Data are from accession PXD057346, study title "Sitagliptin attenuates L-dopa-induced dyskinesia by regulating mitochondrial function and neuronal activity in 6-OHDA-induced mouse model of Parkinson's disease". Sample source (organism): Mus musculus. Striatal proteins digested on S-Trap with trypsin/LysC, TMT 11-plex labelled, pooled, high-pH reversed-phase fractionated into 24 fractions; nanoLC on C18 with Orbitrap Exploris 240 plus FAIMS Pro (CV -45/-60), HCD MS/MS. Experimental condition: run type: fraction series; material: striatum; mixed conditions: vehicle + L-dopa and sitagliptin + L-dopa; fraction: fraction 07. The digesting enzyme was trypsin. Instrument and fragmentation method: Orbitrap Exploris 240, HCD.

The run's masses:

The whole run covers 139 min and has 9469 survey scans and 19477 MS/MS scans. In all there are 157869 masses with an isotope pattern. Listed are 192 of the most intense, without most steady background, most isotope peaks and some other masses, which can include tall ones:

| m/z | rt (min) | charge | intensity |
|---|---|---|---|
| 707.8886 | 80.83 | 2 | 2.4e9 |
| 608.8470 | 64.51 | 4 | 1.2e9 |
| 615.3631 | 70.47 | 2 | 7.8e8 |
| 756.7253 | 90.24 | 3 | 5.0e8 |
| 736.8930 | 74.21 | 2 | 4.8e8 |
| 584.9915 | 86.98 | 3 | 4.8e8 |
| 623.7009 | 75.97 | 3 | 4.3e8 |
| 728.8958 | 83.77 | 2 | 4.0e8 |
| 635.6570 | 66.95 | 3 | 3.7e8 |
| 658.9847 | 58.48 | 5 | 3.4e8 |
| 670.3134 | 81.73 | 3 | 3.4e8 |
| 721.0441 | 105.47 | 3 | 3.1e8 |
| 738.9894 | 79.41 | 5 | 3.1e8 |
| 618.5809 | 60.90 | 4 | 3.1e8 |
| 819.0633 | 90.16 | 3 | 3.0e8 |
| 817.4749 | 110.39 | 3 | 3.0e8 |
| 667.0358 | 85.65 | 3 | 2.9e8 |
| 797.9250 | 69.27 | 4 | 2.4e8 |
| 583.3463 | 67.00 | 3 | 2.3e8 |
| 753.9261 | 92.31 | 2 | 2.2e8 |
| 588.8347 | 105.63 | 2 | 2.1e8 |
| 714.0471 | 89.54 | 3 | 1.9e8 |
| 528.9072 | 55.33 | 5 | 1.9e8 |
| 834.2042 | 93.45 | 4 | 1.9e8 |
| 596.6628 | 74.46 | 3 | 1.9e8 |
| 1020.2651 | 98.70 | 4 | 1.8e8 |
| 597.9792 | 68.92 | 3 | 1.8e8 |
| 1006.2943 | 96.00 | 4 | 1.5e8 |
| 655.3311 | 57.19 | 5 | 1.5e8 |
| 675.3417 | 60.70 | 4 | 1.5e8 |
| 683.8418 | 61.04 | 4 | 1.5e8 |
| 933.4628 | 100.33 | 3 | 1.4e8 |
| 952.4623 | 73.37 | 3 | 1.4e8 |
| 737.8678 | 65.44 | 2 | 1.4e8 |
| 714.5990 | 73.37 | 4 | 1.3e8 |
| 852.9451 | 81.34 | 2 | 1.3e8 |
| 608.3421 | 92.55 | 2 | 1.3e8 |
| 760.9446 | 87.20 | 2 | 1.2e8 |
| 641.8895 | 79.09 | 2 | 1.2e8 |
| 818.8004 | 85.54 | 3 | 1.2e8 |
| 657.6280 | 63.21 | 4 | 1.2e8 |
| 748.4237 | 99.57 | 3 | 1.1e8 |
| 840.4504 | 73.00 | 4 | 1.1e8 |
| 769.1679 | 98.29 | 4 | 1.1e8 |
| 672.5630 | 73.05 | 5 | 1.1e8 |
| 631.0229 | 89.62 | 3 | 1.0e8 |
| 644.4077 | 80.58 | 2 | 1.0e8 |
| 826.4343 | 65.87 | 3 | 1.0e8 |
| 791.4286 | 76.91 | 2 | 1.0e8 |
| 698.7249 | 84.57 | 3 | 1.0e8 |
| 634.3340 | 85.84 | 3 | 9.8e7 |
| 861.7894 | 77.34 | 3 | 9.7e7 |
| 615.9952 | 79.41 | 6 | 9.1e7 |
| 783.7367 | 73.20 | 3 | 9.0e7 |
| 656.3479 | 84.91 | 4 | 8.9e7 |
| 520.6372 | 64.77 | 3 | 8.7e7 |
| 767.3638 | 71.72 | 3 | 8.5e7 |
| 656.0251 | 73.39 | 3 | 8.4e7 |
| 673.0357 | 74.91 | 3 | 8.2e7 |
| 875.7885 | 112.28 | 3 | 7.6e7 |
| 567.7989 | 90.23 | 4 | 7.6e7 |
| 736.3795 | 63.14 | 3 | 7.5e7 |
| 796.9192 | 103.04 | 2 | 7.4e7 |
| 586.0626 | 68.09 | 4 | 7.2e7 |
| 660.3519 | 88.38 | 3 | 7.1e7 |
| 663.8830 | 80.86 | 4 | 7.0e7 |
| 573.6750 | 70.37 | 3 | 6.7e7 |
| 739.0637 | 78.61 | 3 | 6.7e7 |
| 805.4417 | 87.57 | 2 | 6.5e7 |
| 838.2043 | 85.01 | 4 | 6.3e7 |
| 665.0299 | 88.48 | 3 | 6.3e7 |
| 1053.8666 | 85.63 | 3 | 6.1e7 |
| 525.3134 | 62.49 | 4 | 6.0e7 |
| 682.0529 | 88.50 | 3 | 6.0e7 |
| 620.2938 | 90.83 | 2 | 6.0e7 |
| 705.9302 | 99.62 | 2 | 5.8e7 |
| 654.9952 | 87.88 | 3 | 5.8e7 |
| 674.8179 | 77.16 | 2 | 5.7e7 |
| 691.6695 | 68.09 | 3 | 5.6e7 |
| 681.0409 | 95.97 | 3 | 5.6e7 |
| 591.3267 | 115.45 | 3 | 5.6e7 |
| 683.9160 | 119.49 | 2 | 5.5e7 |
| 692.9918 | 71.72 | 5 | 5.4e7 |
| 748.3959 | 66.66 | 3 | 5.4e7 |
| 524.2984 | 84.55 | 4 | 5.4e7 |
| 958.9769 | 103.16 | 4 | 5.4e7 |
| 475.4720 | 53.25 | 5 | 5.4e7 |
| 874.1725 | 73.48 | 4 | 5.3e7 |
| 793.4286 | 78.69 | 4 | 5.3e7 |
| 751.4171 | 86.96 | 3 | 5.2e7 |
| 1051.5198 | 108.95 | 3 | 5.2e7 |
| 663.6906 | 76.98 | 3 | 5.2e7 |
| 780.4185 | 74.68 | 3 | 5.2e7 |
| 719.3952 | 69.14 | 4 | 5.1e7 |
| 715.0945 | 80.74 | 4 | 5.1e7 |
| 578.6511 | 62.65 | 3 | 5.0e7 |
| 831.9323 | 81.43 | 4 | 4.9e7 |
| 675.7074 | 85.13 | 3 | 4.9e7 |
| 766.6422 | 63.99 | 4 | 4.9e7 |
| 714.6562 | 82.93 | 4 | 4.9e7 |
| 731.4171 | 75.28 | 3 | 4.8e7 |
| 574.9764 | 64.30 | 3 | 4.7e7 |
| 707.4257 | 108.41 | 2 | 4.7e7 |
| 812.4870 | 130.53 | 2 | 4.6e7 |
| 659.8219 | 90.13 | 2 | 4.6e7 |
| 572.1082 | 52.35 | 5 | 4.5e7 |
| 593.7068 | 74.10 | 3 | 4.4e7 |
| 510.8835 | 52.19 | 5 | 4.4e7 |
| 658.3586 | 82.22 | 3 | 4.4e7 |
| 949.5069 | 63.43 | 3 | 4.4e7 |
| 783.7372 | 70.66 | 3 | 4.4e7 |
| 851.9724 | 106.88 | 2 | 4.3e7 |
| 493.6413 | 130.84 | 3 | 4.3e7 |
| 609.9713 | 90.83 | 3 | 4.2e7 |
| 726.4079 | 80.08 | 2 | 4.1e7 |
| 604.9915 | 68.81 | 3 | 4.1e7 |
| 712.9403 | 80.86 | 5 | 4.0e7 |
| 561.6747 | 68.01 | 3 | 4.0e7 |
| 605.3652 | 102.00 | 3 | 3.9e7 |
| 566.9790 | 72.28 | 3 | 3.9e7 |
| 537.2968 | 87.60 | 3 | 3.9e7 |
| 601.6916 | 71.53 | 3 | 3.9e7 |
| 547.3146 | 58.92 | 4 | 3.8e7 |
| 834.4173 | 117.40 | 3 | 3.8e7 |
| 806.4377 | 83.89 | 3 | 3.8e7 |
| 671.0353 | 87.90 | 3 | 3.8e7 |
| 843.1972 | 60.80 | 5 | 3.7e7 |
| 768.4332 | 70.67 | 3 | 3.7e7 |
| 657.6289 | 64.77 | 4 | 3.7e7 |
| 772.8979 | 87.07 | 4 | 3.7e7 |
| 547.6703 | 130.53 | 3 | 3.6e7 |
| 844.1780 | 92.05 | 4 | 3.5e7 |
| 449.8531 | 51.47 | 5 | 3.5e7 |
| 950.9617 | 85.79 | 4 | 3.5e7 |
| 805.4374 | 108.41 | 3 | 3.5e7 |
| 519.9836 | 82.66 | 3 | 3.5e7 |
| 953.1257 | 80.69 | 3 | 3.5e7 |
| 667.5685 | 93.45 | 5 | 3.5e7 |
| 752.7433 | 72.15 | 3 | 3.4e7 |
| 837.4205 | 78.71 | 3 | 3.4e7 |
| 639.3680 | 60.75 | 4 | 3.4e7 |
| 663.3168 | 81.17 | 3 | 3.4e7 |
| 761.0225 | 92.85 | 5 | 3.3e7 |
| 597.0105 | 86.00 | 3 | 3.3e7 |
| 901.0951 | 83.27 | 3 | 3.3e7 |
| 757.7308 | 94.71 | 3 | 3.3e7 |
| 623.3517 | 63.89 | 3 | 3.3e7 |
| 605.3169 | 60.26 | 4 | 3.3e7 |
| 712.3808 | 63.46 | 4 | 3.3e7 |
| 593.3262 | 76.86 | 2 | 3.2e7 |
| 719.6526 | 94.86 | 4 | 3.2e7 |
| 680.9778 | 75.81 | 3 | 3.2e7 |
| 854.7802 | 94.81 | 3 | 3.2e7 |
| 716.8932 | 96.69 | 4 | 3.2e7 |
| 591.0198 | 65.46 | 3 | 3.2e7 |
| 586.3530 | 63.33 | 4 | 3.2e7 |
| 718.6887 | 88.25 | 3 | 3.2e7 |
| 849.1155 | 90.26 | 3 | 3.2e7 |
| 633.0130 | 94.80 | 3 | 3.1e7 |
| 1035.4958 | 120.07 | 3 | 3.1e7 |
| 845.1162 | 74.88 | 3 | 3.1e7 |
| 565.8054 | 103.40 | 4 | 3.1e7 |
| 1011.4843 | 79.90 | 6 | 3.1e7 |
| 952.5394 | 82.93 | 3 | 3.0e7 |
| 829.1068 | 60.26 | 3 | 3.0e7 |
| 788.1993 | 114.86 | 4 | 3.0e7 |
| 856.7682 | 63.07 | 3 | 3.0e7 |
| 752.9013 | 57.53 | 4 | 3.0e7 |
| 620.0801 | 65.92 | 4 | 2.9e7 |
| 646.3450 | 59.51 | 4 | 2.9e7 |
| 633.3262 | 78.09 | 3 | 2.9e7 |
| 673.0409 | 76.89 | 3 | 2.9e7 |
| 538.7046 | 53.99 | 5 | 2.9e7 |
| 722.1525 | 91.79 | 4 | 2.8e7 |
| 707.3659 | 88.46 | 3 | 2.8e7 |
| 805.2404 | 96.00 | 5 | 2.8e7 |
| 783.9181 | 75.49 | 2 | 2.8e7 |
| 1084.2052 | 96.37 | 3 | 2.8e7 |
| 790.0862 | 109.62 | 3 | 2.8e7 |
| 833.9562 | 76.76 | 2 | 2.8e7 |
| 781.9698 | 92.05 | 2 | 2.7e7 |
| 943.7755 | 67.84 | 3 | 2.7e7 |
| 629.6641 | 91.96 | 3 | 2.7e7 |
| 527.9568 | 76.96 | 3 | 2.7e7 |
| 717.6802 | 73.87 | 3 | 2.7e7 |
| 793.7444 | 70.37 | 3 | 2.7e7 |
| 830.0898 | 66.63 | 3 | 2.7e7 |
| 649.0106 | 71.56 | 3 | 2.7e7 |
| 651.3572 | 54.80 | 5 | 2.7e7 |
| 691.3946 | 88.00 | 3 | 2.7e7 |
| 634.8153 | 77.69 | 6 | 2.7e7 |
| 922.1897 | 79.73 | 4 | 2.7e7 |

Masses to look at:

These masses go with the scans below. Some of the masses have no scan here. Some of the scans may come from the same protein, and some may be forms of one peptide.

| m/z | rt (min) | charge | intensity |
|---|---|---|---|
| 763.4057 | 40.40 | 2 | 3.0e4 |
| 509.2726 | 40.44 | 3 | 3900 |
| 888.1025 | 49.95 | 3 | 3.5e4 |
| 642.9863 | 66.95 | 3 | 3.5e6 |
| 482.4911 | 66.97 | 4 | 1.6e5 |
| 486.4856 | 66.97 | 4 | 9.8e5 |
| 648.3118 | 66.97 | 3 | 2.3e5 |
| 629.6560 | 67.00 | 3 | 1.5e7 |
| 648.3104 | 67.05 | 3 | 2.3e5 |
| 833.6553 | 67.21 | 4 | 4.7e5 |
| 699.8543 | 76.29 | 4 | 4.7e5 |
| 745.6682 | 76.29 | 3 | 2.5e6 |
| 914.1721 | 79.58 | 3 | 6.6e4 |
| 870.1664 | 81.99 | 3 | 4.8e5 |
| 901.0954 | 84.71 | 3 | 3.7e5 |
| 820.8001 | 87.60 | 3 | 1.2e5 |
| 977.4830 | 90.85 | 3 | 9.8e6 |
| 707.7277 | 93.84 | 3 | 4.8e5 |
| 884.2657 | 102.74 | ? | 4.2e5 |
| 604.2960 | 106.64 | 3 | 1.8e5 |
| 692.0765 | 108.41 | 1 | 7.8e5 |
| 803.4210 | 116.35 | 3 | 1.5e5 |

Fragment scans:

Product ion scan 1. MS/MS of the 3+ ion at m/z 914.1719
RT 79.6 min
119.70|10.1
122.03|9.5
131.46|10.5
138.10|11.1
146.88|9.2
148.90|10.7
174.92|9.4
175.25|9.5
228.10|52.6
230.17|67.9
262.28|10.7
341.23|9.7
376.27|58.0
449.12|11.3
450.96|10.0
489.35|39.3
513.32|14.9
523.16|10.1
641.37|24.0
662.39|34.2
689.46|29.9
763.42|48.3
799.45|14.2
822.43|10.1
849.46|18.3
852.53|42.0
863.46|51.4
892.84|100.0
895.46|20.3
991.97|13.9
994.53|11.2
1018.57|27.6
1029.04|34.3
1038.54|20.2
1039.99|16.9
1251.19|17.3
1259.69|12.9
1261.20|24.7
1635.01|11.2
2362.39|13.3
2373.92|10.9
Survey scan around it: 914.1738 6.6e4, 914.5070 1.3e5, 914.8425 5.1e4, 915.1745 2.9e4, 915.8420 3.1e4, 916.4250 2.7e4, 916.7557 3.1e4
Potential peptides:
1. (+229.16)-M(+15.99)LSQPLK(+229.16)DSDAEVYSIIK(+229.16) - high, 90%
From: Serine hydroxymethyltransferase, cytosolic (Shmt1, P50431)
Marked peaks:
892.84 → precursor-CH4SO^3
230.17 → intact tag
376.27 → y1
852.53 → y5
489.35 → y2
689.46 → y4
1018.57 → y14^2
641.37 → b4-CH4SO
895.46 → b12^2
513.32 → b3-CH4SO
822.43 → b11-NH3^2

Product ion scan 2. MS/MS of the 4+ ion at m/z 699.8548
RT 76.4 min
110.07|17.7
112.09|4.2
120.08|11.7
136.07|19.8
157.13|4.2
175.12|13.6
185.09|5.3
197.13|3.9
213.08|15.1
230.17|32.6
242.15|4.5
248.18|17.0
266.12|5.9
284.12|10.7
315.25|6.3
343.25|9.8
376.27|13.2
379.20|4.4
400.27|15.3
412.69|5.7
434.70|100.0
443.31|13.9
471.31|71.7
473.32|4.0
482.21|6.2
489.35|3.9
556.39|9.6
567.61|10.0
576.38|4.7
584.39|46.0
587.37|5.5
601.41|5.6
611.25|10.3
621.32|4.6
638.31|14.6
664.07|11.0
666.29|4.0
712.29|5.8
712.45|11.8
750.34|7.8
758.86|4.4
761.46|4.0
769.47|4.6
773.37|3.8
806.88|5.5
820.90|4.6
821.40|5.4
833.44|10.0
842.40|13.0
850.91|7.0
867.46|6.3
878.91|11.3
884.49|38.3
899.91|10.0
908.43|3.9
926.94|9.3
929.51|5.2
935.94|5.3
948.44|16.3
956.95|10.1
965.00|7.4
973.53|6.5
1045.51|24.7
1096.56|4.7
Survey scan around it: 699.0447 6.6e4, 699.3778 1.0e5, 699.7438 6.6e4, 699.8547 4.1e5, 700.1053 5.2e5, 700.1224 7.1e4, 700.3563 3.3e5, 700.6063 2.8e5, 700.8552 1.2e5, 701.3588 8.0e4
Potential peptides:
1. (+229.16)-LGALQGDPDALTLYRDTREC(+57.02)FR - very high, 99%
From: Vacuolar protein sorting-associated protein 18 homolog (Vps18, Q8R307)
Marked peaks:
434.70 → y6^2
471.31 → b3
584.39 → b4
884.49 → b7
230.17 → intact tag
136.07 → Y immonium
948.44 → y15-NH3^2
400.27 → b2
213.08 → int(DP)
638.31 → y15^3
443.31 → a3
175.12 → y1
842.40 → y13-NH3^2
712.45 → b5
120.08 → F immonium
284.12 → int(PDA)
611.25 → y4
956.95 → y15^2
899.91 → y14-NH3^2
567.61 → y13^3
343.25 → b1
556.39 → a4
750.34 → y11-NH3^2
965.00 → b16^2
850.91 → y13^2
867.46 → b7-NH3
315.25 → a1
482.21 → y3
806.88 → y12-NH3^2
185.09 → int(DP-CO)
1096.56 → b9
769.47 → b6
242.15 → int(LQ)
758.86 → y11^2
112.09 → R-NH3 immonium
908.43 → y14^2

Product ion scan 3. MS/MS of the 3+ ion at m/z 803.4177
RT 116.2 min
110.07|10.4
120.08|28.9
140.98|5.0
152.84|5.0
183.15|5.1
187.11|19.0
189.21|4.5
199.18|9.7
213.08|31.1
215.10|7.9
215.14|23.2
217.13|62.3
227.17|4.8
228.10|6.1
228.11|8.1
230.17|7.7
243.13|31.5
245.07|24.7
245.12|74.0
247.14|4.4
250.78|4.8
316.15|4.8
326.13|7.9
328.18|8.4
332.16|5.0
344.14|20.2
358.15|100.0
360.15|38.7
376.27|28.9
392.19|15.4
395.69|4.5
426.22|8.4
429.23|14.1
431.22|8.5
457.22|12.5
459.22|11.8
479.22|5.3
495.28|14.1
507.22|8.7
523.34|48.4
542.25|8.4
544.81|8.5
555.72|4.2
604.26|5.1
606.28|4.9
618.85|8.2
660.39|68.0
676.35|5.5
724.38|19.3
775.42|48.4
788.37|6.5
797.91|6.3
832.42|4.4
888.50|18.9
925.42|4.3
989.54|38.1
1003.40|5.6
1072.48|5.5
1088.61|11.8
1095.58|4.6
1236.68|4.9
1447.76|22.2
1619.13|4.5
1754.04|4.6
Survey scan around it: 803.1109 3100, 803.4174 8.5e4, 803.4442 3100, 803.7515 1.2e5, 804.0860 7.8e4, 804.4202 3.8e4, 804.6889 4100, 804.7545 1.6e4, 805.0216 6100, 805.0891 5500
Potential peptides:
1. IEDVLPFFPDFVTIDHFK(+229.16) - very high, 99%
From: Vacuolar protein sorting-associated protein 18 homolog (Vps18, Q8R307)
Marked peaks:
358.15 → b3
245.12 → int(PF)
660.39 → y3
217.13 → int(PF-CO)
523.34 → y2
775.42 → y4
360.15 → int(FPD)
989.54 → y6
243.13 → b2
213.08 → int(PD)
376.27 → y1
120.08 → F immonium
245.07 → int(ED)
215.14 → a2
1447.76 → y10
344.14 → int(EDV)
724.38 → y10^2
187.11 → int(DV-CO)
888.50 → y5
392.19 → int(PFF)
429.23 → a4
495.28 → y6^2
457.22 → b4
1088.61 → y7
459.22 → int(PDFV)
110.07 → H immonium
507.22 → int(FFPD)
544.81 → y7^2
328.18 → int(DVL)
326.13 → int(EDV-H2O)
215.10 → int(DV)
230.17 → intact tag
797.91 → y11^2
604.26 → int(PFFPD)
247.14 → int(FV)

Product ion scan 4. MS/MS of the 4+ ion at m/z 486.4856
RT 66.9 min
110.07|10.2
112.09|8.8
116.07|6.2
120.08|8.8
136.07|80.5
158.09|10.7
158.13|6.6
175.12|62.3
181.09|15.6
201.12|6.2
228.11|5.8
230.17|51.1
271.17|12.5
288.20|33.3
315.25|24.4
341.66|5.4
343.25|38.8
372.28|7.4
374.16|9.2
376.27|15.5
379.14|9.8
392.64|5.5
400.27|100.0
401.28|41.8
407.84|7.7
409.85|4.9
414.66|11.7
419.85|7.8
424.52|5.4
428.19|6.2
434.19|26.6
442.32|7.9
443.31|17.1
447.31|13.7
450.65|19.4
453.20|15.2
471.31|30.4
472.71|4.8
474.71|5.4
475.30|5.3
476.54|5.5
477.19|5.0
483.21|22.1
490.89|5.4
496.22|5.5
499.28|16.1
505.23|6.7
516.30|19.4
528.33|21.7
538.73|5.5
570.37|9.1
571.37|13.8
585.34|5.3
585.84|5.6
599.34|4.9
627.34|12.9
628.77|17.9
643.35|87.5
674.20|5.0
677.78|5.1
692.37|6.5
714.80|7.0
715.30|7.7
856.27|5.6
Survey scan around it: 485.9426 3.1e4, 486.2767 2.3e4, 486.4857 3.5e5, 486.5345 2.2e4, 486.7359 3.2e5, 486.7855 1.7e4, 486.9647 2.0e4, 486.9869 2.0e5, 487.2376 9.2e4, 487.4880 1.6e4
Potential peptides:
1. (+229.16)-IGAGDYQPTEQDILR with a calcium ion in place of two protons (+37.947 Da); the site is not settled - high, 90%
From: Guanine nucleotide-binding protein G(o) subunit alpha (Gnao1, P18872)
Marked peaks:
400.27 → b2
643.35 → b5
136.07 → Y immonium
175.12 → y1
230.17 → intact tag
401.28 → y3
343.25 → b1
288.20 → y2
471.31 → b3
315.25 → a1
528.33 → b4
516.30 → y4
443.31 → a3
499.28 → y4-NH3
627.34 → y5-NH3
271.17 → y2-NH3
158.09 → y1-NH3
112.09 → R-NH3 immonium
372.28 → a2
505.23 → y8^2
496.22 → y8-H2O^2

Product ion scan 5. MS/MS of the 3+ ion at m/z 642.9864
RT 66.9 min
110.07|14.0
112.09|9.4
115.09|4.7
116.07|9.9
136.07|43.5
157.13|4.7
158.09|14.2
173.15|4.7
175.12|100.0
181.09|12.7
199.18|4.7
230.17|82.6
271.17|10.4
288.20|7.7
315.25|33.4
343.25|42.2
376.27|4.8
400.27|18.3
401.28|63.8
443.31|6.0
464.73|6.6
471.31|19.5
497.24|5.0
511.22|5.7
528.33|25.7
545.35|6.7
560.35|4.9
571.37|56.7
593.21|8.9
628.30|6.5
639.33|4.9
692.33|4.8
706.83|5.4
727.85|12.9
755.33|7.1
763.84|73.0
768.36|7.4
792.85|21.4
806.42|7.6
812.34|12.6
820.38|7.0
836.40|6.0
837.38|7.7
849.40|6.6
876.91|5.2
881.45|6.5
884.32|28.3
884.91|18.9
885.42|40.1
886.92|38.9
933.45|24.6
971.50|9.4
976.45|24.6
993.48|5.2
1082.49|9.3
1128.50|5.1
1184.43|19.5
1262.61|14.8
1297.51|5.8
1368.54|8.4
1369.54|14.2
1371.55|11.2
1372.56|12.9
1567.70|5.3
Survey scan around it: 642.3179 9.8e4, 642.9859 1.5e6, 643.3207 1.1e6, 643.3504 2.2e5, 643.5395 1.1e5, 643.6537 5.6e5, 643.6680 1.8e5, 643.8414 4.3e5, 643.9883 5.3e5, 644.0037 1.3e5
Relative to scan 4, the neutral mass is about 15.98 Da lighter. Recurring here: that scan's b1, b2, b3, b4, y1, y2 and y3.
Potential peptides:
1. (+229.16)-IGAGDYQPTEQDILR and a sodium ion in place of a proton (+21.982 Da), position not fixed by the fragments - high, 90%
From: Guanine nucleotide-binding protein G(o) subunit alpha (Gnao1, P18872)
Marked peaks:
175.12 → y1
230.17 → intact tag
401.28 → y3
136.07 → Y immonium
343.25 → b1
315.25 → a1
528.33 → b4
792.85 → y14^2
471.31 → b3
400.27 → b2
1262.61 → y10
158.09 → y1-NH3
271.17 → y2-NH3
112.09 → R-NH3 immonium
971.50 → y8
288.20 → y2
443.31 → a3

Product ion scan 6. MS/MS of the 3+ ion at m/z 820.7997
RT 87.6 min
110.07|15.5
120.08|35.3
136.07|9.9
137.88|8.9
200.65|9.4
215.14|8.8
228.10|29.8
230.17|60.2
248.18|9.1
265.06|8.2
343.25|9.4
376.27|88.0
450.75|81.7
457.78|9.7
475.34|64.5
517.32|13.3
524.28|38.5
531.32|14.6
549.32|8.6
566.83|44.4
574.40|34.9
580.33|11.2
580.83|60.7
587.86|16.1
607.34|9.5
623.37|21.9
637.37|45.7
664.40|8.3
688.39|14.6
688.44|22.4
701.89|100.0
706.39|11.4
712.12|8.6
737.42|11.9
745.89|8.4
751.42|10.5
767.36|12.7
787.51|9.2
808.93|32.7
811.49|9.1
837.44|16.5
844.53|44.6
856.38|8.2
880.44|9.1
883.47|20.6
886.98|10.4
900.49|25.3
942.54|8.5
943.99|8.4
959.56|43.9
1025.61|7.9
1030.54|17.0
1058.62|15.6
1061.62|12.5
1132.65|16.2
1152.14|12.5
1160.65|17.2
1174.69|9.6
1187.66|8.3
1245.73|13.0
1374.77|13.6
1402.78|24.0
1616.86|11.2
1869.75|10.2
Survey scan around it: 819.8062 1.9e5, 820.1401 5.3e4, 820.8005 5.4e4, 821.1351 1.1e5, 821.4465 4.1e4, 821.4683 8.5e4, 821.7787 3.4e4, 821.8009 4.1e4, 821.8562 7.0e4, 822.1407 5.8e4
Potential peptides:
1. (+229.16)-AGLRTGDFLIEVN(+0.98)GVNVVK(+229.16) - very high, 99%
From: SH3 and multiple ankyrin repeat domains protein 3 (Shank3, Q4ACU6)
Marked peaks:
701.89 → b11^2
376.27 → y1
450.75 → b7^2
475.34 → y2
580.83 → b9^2
230.17 → intact tag
637.37 → b10^2
844.53 → y6
959.56 → y7
524.28 → b8^2
120.08 → F immonium
574.40 → y3
808.93 → b13^2
900.49 → b7
1402.78 → b11
688.44 → y4
883.47 → b7-NH3
1160.65 → b9
1030.54 → b8-NH3
837.44 → b14^2
1132.65 → a9
1058.62 → y8
1374.77 → a11
1616.86 → b13
751.42 → b12^2
886.98 → b15^2
787.51 → y5
942.54 → y7-NH3
943.99 → b16^2
1187.66 → y9

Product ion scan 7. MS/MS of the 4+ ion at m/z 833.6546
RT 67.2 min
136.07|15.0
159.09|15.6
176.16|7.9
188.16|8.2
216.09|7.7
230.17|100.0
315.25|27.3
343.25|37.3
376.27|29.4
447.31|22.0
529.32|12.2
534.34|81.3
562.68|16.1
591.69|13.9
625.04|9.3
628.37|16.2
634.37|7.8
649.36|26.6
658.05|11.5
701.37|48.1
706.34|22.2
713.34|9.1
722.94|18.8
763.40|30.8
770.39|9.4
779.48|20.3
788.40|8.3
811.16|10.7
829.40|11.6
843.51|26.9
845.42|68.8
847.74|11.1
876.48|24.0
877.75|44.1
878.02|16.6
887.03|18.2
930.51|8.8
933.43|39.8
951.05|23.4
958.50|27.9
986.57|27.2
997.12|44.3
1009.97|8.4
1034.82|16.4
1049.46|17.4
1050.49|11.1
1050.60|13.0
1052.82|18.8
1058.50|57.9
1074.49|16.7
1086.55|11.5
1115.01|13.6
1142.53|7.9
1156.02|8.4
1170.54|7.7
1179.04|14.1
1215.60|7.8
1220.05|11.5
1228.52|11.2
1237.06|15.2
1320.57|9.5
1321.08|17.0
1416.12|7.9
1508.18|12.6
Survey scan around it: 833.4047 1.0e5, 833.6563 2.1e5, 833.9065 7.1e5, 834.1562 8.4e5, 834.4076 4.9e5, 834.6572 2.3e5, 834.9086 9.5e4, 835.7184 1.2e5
Potential peptides:
1. (+229.16)-LWGDSGIQEC(+57.02)FNRSREYQLNDSAK(+229.16) - very high, 99%
From: Guanine nucleotide-binding protein G(o) subunit alpha (Gnao1, P18872)
Marked peaks:
230.17 → intact tag
534.34 → y3
845.42 → b6
701.37 → b4
997.12 → y23^3
877.75 → y20^3
933.43 → b21^3
343.25 → b1
763.40 → y5
376.27 → y1
958.50 → b7
315.25 → a1
649.36 → y4
876.48 → y6
706.34 → y15^3
447.31 → y2
1074.49 → b16-NH3^2
159.09 → W immonium
136.07 → Y immonium
1179.04 → y17-NH3^2
1115.01 → y16-NH3^2
529.32 → b2
829.40 → precursor-NH3^4
1086.55 → b8
1220.05 → b18-NH3^2
1050.49 → y15-NH3^2
770.39 → y11^2
930.51 → a7
1009.97 → b15-NH3^2
1156.02 → b17-NH3^2
788.40 → b5
1215.60 → b9

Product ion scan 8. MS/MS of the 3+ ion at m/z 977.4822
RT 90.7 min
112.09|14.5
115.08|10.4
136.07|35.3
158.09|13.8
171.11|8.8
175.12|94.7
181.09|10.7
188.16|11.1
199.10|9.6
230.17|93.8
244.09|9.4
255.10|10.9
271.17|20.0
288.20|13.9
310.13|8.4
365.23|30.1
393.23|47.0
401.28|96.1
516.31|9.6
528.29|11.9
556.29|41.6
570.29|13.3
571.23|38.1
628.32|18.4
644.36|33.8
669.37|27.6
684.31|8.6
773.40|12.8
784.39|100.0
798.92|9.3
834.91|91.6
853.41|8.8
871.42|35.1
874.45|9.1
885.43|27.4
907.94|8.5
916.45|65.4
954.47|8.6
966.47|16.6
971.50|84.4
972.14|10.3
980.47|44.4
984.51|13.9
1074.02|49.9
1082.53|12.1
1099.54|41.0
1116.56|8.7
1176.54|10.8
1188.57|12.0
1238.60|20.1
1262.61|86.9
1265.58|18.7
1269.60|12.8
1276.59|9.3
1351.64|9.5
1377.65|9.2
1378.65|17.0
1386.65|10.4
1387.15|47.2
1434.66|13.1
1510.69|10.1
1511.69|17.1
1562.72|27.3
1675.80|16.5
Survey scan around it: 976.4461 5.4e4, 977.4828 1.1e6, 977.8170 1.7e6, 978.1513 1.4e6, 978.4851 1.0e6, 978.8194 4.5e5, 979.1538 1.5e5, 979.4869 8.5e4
Relative to scan 4, this peptide measures about 987.51 Da heavier. The peaks in common include that scan's y1, y2, y3 and y4.
Potential peptides:
1. (+229.16)-YYLDSLDRIGAGDYQPTEQDILR - very high, 99%
From: Guanine nucleotide-binding protein G(o) subunit alpha (Gnao1, P18872)
Marked peaks:
784.39 → b4
401.28 → y3
175.12 → y1
230.17 → intact tag
834.91 → b13^2
1262.61 → y10
971.50 → y8
1074.02 → y19^2
393.23 → b1
980.47 → b15^2
556.29 → b2
1099.54 → b7
571.23 → int(PTEQD)
136.07 → Y immonium
871.42 → b5
644.36 → y5
365.23 → a1
669.37 → b3
1562.72 → y14
1238.60 → b8-NH3
271.17 → y2-NH3
1265.58 → b20^2
628.32 → b8^2
1675.80 → y15
112.09 → R-NH3 immonium
984.51 → b6
288.20 → y2
158.09 → y1-NH3
1434.66 → y12
773.40 → y6
1269.60 → y22^2
1082.53 → y9-NH3
528.29 → a2
181.09 → int(PT-H2O)
516.31 → y4
199.10 → int(PT)
244.09 → int(QD)
1377.65 → y11
874.45 → y7
853.41 → b5-H2O
171.11 → int(IG)
684.31 → int(PTEQDI)
954.47 → y8-NH3

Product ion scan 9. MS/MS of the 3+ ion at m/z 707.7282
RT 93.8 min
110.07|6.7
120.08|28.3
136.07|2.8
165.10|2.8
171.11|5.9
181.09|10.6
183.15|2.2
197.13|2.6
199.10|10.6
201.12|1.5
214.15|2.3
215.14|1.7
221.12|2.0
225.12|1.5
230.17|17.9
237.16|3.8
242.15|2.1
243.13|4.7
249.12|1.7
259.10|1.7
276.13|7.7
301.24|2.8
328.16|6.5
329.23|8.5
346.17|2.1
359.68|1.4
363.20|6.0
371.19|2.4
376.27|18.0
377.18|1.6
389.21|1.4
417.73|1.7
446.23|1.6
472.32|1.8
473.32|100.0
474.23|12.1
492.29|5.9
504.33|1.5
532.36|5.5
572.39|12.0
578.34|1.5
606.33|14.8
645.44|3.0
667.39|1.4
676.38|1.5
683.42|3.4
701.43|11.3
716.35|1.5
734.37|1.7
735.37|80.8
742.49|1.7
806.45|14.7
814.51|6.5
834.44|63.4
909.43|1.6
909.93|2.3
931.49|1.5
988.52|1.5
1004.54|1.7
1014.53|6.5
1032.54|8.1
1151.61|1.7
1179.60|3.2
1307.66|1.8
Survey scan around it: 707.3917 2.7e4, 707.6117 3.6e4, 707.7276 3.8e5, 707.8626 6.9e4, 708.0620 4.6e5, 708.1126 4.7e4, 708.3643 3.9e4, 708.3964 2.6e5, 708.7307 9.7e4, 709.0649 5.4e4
Potential peptides:
1. (+229.16)-VYNEVPTFQLEVPK(+229.16) - very high, 99%
From: DnaJ heat shock protein family (Hsp40) member C13 (Dnajc13, D4AFX7)
Marked peaks:
473.32 → y2
735.37 → b4
834.44 → b5
120.08 → F immonium
376.27 → y1
230.17 → intact tag
606.33 → b3
806.45 → a5
474.23 → int(PTFQ)
572.39 → y3
701.43 → y4
181.09 → int(PT-H2O)
199.10 → int(PT)
329.23 → b1
1032.54 → b7
276.13 → int(FQ)
814.51 → y5
1014.53 → b7-H2O
328.16 → int(PTF-H2O)
171.11 → int(PT-CO)
492.29 → b2
243.13 → int(LE)
237.16 → y2^2
683.42 → y4-H2O
1179.60 → b8
301.24 → a1
136.07 → Y immonium
197.13 → int(VP)
371.19 → int(QLE)
214.15 → int(QL-CO)
242.15 → int(QL)
346.17 → int(PTF)
221.12 → int(TF-CO)
1307.66 → b9
249.12 → int(TF)
1004.54 → a7
215.14 → int(LE-CO)
1151.61 → a8
377.18 → int(TFQ)
578.34 → a3
931.49 → b6
225.12 → int(LE-H2O)
716.35 → int(PTFQLE)
389.21 → int(FQL)

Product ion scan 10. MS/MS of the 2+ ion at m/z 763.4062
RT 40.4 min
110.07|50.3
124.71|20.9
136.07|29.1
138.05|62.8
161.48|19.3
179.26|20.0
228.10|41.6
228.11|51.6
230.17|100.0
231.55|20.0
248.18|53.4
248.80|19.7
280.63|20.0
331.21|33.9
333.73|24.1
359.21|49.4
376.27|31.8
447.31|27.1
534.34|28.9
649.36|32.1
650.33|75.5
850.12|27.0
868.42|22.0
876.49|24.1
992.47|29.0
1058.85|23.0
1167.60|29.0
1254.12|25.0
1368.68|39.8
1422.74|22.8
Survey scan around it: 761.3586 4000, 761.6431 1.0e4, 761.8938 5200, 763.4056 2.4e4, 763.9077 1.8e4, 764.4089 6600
Against scan 7, the neutral mass is about 1805.79 Da lighter. Recurring here: scan 7's y1, y2, y3, y4 and y6.
Potential peptides:
1. (+229.16)-EYQLNDSAK(+229.16) - very high, 99%
From: Guanine nucleotide-binding protein G(o) subunit alpha (Gnao1, P18872)
Marked peaks:
230.17 → intact tag
650.33 → b3
359.21 → b1
331.21 → a1
649.36 → y4
376.27 → y1
136.07 → Y immonium
992.47 → b6
1167.60 → y8
534.34 → y3
447.31 → y2
876.49 → y6

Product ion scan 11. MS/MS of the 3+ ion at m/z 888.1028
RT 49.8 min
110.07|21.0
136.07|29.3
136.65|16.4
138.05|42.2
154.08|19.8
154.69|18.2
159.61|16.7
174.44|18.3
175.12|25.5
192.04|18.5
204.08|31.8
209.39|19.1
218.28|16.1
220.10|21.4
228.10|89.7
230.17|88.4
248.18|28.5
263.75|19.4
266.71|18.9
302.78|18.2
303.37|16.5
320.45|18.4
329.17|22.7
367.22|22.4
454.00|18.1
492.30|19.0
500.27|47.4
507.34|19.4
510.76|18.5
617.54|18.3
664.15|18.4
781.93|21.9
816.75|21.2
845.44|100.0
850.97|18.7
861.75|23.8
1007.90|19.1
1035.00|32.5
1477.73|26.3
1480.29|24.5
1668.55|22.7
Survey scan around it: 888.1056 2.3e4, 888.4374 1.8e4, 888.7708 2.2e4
Potential peptides: unassigned

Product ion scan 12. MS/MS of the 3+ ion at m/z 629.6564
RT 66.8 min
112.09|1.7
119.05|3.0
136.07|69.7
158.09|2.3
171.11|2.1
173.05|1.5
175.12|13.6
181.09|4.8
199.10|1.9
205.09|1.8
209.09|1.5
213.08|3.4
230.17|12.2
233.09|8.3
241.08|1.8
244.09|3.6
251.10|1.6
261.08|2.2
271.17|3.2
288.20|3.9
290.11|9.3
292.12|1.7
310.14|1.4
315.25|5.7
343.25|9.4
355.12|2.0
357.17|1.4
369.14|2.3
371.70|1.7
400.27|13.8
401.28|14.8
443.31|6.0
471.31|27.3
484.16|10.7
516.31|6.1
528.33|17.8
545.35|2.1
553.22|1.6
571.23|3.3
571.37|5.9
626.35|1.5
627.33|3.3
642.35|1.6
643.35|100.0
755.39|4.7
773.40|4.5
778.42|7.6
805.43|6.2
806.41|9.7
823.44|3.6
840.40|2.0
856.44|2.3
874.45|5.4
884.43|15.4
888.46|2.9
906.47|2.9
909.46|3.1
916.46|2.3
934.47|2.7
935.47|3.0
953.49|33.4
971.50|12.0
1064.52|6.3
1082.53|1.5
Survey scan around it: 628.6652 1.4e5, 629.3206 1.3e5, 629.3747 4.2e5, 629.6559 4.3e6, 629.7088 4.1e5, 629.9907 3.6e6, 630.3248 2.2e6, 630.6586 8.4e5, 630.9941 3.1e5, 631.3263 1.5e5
Potential peptides: unidentified

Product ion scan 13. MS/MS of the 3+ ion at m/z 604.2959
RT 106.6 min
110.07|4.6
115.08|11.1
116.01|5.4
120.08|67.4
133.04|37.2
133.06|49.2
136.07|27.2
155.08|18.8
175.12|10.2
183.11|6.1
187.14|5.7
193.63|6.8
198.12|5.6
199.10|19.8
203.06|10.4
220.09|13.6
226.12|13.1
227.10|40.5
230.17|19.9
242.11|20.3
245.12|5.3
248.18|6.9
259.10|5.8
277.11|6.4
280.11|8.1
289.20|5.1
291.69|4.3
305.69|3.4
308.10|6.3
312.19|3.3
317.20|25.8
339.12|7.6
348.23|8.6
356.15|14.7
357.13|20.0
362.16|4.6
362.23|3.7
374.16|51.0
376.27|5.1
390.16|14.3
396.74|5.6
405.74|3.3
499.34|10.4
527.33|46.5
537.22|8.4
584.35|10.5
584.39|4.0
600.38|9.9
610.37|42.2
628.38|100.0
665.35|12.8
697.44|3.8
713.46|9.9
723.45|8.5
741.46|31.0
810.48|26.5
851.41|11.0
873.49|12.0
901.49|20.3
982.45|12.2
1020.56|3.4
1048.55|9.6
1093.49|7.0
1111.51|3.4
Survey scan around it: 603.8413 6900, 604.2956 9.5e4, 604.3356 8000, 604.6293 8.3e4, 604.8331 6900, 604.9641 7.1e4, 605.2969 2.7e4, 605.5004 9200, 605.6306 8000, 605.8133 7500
Potential peptides:
1. (+229.16)-SPLTIC(+57.02)FPEYPGSN - very high, 99%
From: Guanine nucleotide-binding protein G(o) subunit alpha (Gnao1, P18872)
Marked peaks:
628.38 → b4
120.08 → F immonium
374.16 → y4
133.06 → y1
527.33 → b3
610.37 → b4-H2O
227.10 → int(PE)
133.04 → C(cam) immonium
741.46 → b5
136.07 → Y immonium
317.20 → b1
901.49 → b6
242.11 → int(PGS)
357.13 → y4-NH3
230.17 → intact tag
199.10 → int(PE-CO)
155.08 → int(PG)
356.15 → y4-H2O
390.16 → int(PEY)
220.09 → y2
873.49 → a6
499.34 → a3
203.06 → y2-NH3
713.46 → a5
600.38 → a4
1048.55 → b7
723.45 → b5-H2O
537.22 → y5
280.11 → int(C(+57.02)F-CO)
277.11 → y3
308.10 → int(C(+57.02)F)
259.10 → y3-H2O
245.12 → int(FP)
289.20 → a1
1020.56 → a7
312.19 → int(PLT)

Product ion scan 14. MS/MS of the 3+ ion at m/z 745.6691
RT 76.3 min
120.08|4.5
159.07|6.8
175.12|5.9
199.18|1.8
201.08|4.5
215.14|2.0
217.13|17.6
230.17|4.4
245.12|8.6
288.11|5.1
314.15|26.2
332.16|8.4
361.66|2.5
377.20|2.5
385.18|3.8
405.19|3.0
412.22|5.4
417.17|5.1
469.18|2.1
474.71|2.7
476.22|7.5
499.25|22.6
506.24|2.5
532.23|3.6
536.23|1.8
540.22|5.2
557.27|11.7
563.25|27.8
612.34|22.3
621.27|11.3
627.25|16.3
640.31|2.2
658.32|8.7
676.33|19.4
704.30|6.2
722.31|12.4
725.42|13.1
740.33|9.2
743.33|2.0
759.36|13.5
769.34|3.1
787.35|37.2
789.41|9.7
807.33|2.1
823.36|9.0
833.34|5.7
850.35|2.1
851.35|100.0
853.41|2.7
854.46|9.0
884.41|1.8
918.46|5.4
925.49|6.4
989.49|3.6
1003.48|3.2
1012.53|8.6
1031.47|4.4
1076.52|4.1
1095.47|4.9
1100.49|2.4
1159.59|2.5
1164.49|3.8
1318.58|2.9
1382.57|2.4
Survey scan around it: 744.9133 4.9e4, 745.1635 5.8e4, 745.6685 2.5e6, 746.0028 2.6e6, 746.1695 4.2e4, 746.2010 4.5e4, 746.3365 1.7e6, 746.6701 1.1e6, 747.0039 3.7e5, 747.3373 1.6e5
Potential peptides:
1. (+229.16)-M(+15.99)EDTEPFSAELLSAMM(+31.99)R - low, 50%
2. (+229.16)-M(+15.99)EDTEPFSAELLSAM(+31.99)MR - low, 40%
Localization is not certain.
From: Guanine nucleotide-binding protein G(o) subunit alpha (Gnao1, P18872)
Marked peaks, taking the likeliest candidate:
851.35 → b5
787.35 → b5-CH4SO
314.15 → int(PFS-H2O)
627.25 → y5
722.31 → b4
557.27 → b3-CH4SO
621.27 → b3
740.33 → y6
823.36 → a5
658.32 → b4-CH4SO
332.16 → int(PFS)
704.30 → b4-H2O
175.12 → y1
833.34 → b5-H2O
540.22 → y4
288.11 → int(SAE)
1095.47 → b7
120.08 → F immonium
230.17 → intact tag
1031.47 → b7-CH4SO
1164.49 → b8-H2O
532.23 → int(PFSAE)
1318.58 → b10-CH4SO
853.41 → y7
506.24 → b2
377.20 → b1
1382.57 → b10
469.18 → y3
884.41 → b6-CH4SO

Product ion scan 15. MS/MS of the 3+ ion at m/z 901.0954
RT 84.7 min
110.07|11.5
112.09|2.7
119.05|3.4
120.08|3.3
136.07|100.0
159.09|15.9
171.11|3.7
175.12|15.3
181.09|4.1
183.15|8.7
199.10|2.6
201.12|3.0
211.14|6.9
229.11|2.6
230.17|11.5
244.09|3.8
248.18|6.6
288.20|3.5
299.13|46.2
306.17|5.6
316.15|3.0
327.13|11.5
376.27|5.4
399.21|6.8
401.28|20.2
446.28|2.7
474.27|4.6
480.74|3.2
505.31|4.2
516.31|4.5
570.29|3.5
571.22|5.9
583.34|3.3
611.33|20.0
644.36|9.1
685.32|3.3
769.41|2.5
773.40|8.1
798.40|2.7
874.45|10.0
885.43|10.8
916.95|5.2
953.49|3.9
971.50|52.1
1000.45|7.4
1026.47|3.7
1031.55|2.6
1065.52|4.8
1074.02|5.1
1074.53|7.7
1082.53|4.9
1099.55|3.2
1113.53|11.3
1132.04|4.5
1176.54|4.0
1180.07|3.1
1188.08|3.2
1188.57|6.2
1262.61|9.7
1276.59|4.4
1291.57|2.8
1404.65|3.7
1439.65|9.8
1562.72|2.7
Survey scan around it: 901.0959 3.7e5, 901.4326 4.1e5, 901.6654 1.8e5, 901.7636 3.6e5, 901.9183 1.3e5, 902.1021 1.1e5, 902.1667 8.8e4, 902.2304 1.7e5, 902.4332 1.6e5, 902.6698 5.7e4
Compared with scan 8, the neutral mass is about 229.16 Da lighter. Recurring here: that scan's y4, y5, y6, y7, y8, y10, y14 and y19^2. Moved by the same mass: scan 8's b2 to 327.13.
Potential peptides:
1. YYLDSLDRIGAGDYQPTEQDILR - very high, 99%
From: Guanine nucleotide-binding protein G(o) subunit alpha (Gnao1, P18872)
Marked peaks:
136.07 → Y immonium
971.50 → y8
299.13 → a2
401.28 → y3
175.12 → y1
327.13 → b2
874.45 → y7
1439.65 → b13
1262.61 → y10
644.36 → y5
773.40 → y6
1074.53 → y19^2 iso1
1188.57 → y21^2 iso1
571.22 → int(PTEQD)
1074.02 → y19^2
1082.53 → y9-NH3
1065.52 → y19-NH3^2
516.31 → y4
181.09 → int(PT-H2O)
953.49 → y8-H2O
244.09 → int(QD)
171.11 → int(IG)
1026.47 → b8
288.20 → y2
1099.55 → y9
1188.08 → y21^2
201.12 → int(SL)
316.15 → int(LDS)
112.09 → R-NH3 immonium
1562.72 → y14
229.11 → int(LD)
199.10 → int(PT)

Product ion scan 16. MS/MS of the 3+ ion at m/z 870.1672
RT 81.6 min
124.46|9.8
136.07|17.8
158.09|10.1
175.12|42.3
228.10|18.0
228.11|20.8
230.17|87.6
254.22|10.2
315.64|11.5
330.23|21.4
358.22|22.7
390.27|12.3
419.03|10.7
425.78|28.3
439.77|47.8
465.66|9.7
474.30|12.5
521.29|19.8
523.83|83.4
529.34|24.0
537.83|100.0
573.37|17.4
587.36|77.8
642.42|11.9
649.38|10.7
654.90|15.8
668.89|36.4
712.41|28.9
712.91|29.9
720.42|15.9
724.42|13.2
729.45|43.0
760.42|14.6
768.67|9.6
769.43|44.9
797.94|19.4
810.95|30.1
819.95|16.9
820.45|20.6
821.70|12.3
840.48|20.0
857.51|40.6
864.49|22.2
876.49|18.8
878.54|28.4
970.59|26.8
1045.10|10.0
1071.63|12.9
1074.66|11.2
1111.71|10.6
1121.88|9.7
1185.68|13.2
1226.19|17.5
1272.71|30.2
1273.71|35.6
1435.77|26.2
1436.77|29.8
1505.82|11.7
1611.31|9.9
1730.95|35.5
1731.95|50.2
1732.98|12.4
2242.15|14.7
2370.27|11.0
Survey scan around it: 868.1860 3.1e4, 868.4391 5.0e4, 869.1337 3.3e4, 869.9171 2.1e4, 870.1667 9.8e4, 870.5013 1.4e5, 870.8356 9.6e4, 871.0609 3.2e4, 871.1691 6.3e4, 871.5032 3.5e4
Potential peptides:
1. (+229.16)-QYK(+229.16)PVVYSNTIQSLAAIVR - very high, 99%
From: Guanine nucleotide-binding protein G(o) subunit alpha (Gnao1, P18872)
Marked peaks:
537.83 → b5^2
230.17 → intact tag
587.36 → b6^2
1731.95 → y16 iso1
439.77 → b3^2
769.43 → b9^2
729.45 → y7
175.12 → y1
857.51 → y8
668.89 → b7^2
1273.71 → y12 iso1
1730.95 → y16
1272.71 → y12
810.95 → b10-H2O^2
712.91 → b8^2 iso1
1436.77 → y13 iso1
712.41 → b8^2
878.54 → b3
970.59 → y9
1435.77 → y13
529.34 → y5
358.22 → b1
864.49 → precursor-NH3^3
330.23 → a1
820.45 → b10^2 iso1
840.48 → y8-NH3
521.29 → b2
876.49 → b11^2
136.07 → Y immonium
819.95 → b10^2
760.42 → b9-H2O^2
1185.68 → y11
1071.63 → y10
642.42 → y6
1074.66 → b5
158.09 → y1-NH3

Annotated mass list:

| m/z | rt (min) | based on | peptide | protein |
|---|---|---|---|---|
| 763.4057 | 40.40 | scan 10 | (+229.16)-EYQLNDSAK(+229.16) | Gnao1 |
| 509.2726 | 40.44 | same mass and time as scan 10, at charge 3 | (+229.16)-EYQLNDSAK(+229.16) | Gnao1 |
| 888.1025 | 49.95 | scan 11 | unlabelled | - |
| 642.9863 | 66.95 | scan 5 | (+229.16)-IGAGDYQPTEQDILR, carrying a sodium ion in place of a proton (+21.982 Da) at an undetermined site | Gnao1 |
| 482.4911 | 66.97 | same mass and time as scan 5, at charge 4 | (+229.16)-IGAGDYQPTEQDILR with a sodium ion in place of a proton (+21.982 Da); the site is not settled | Gnao1 |
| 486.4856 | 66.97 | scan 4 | (+229.16)-IGAGDYQPTEQDILR + a calcium ion in place of two protons (+37.947 Da) (site open) | Gnao1 |
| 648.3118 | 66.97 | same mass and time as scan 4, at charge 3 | (+229.16)-IGAGDYQPTEQDILR and a calcium ion in place of two protons (+37.947 Da), position not fixed by the fragments | Gnao1 |
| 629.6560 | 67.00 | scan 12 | unlabelled | - |
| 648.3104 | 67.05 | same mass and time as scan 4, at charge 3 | (+229.16)-IGAGDYQPTEQDILR and a calcium ion in place of two protons (+37.947 Da), position not fixed by the fragments | Gnao1 |
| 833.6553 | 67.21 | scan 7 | (+229.16)-LWGDSGIQEC(+57.02)FNRSREYQLNDSAK(+229.16) | Gnao1 |
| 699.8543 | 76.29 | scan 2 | (+229.16)-LGALQGDPDALTLYRDTREC(+57.02)FR | Vps18 |
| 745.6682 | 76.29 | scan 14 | (+229.16)-M(+15.99)EDTEPFSAELLSAMM(+31.99)R (site uncertain) | Gnao1 |
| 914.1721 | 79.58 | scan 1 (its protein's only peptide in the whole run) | (+229.16)-M(+15.99)LSQPLK(+229.16)DSDAEVYSIIK(+229.16) | Shmt1 (rests on one peptide) |
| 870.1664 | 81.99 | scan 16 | (+229.16)-QYK(+229.16)PVVYSNTIQSLAAIVR | Gnao1 |
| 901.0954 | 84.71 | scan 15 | YYLDSLDRIGAGDYQPTEQDILR | Gnao1 |
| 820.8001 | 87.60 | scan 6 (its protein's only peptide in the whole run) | (+229.16)-AGLRTGDFLIEVN(+0.98)GVNVVK(+229.16) | Shank3 (rests on one peptide) |
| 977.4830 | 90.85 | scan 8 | (+229.16)-YYLDSLDRIGAGDYQPTEQDILR | Gnao1 |
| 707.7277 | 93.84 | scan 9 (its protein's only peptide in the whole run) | (+229.16)-VYNEVPTFQLEVPK(+229.16) | Dnajc13 (rests on one peptide) |
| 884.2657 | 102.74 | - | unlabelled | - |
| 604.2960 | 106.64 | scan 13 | (+229.16)-SPLTIC(+57.02)FPEYPGSN | Gnao1 |
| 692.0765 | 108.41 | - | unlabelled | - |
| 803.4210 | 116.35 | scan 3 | IEDVLPFFPDFVTIDHFK(+229.16) | Vps18 |

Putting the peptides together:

- Scans 2 and 3: 2 peptides of Vacuolar protein sorting-associated protein 18 homolog (Vps18, Q8R307). These scans cover residues 503-524 and 785-802 of its 973 residues.
- Scans 4, 5, 7, 8, 10, 13, 14, 15 and 16: 7 peptides of Guanine nucleotide-binding protein G(o) subunit alpha (Gnao1, P18872). These scans cover residues 68-86, 114-177 and 282-295 of its 354 residues.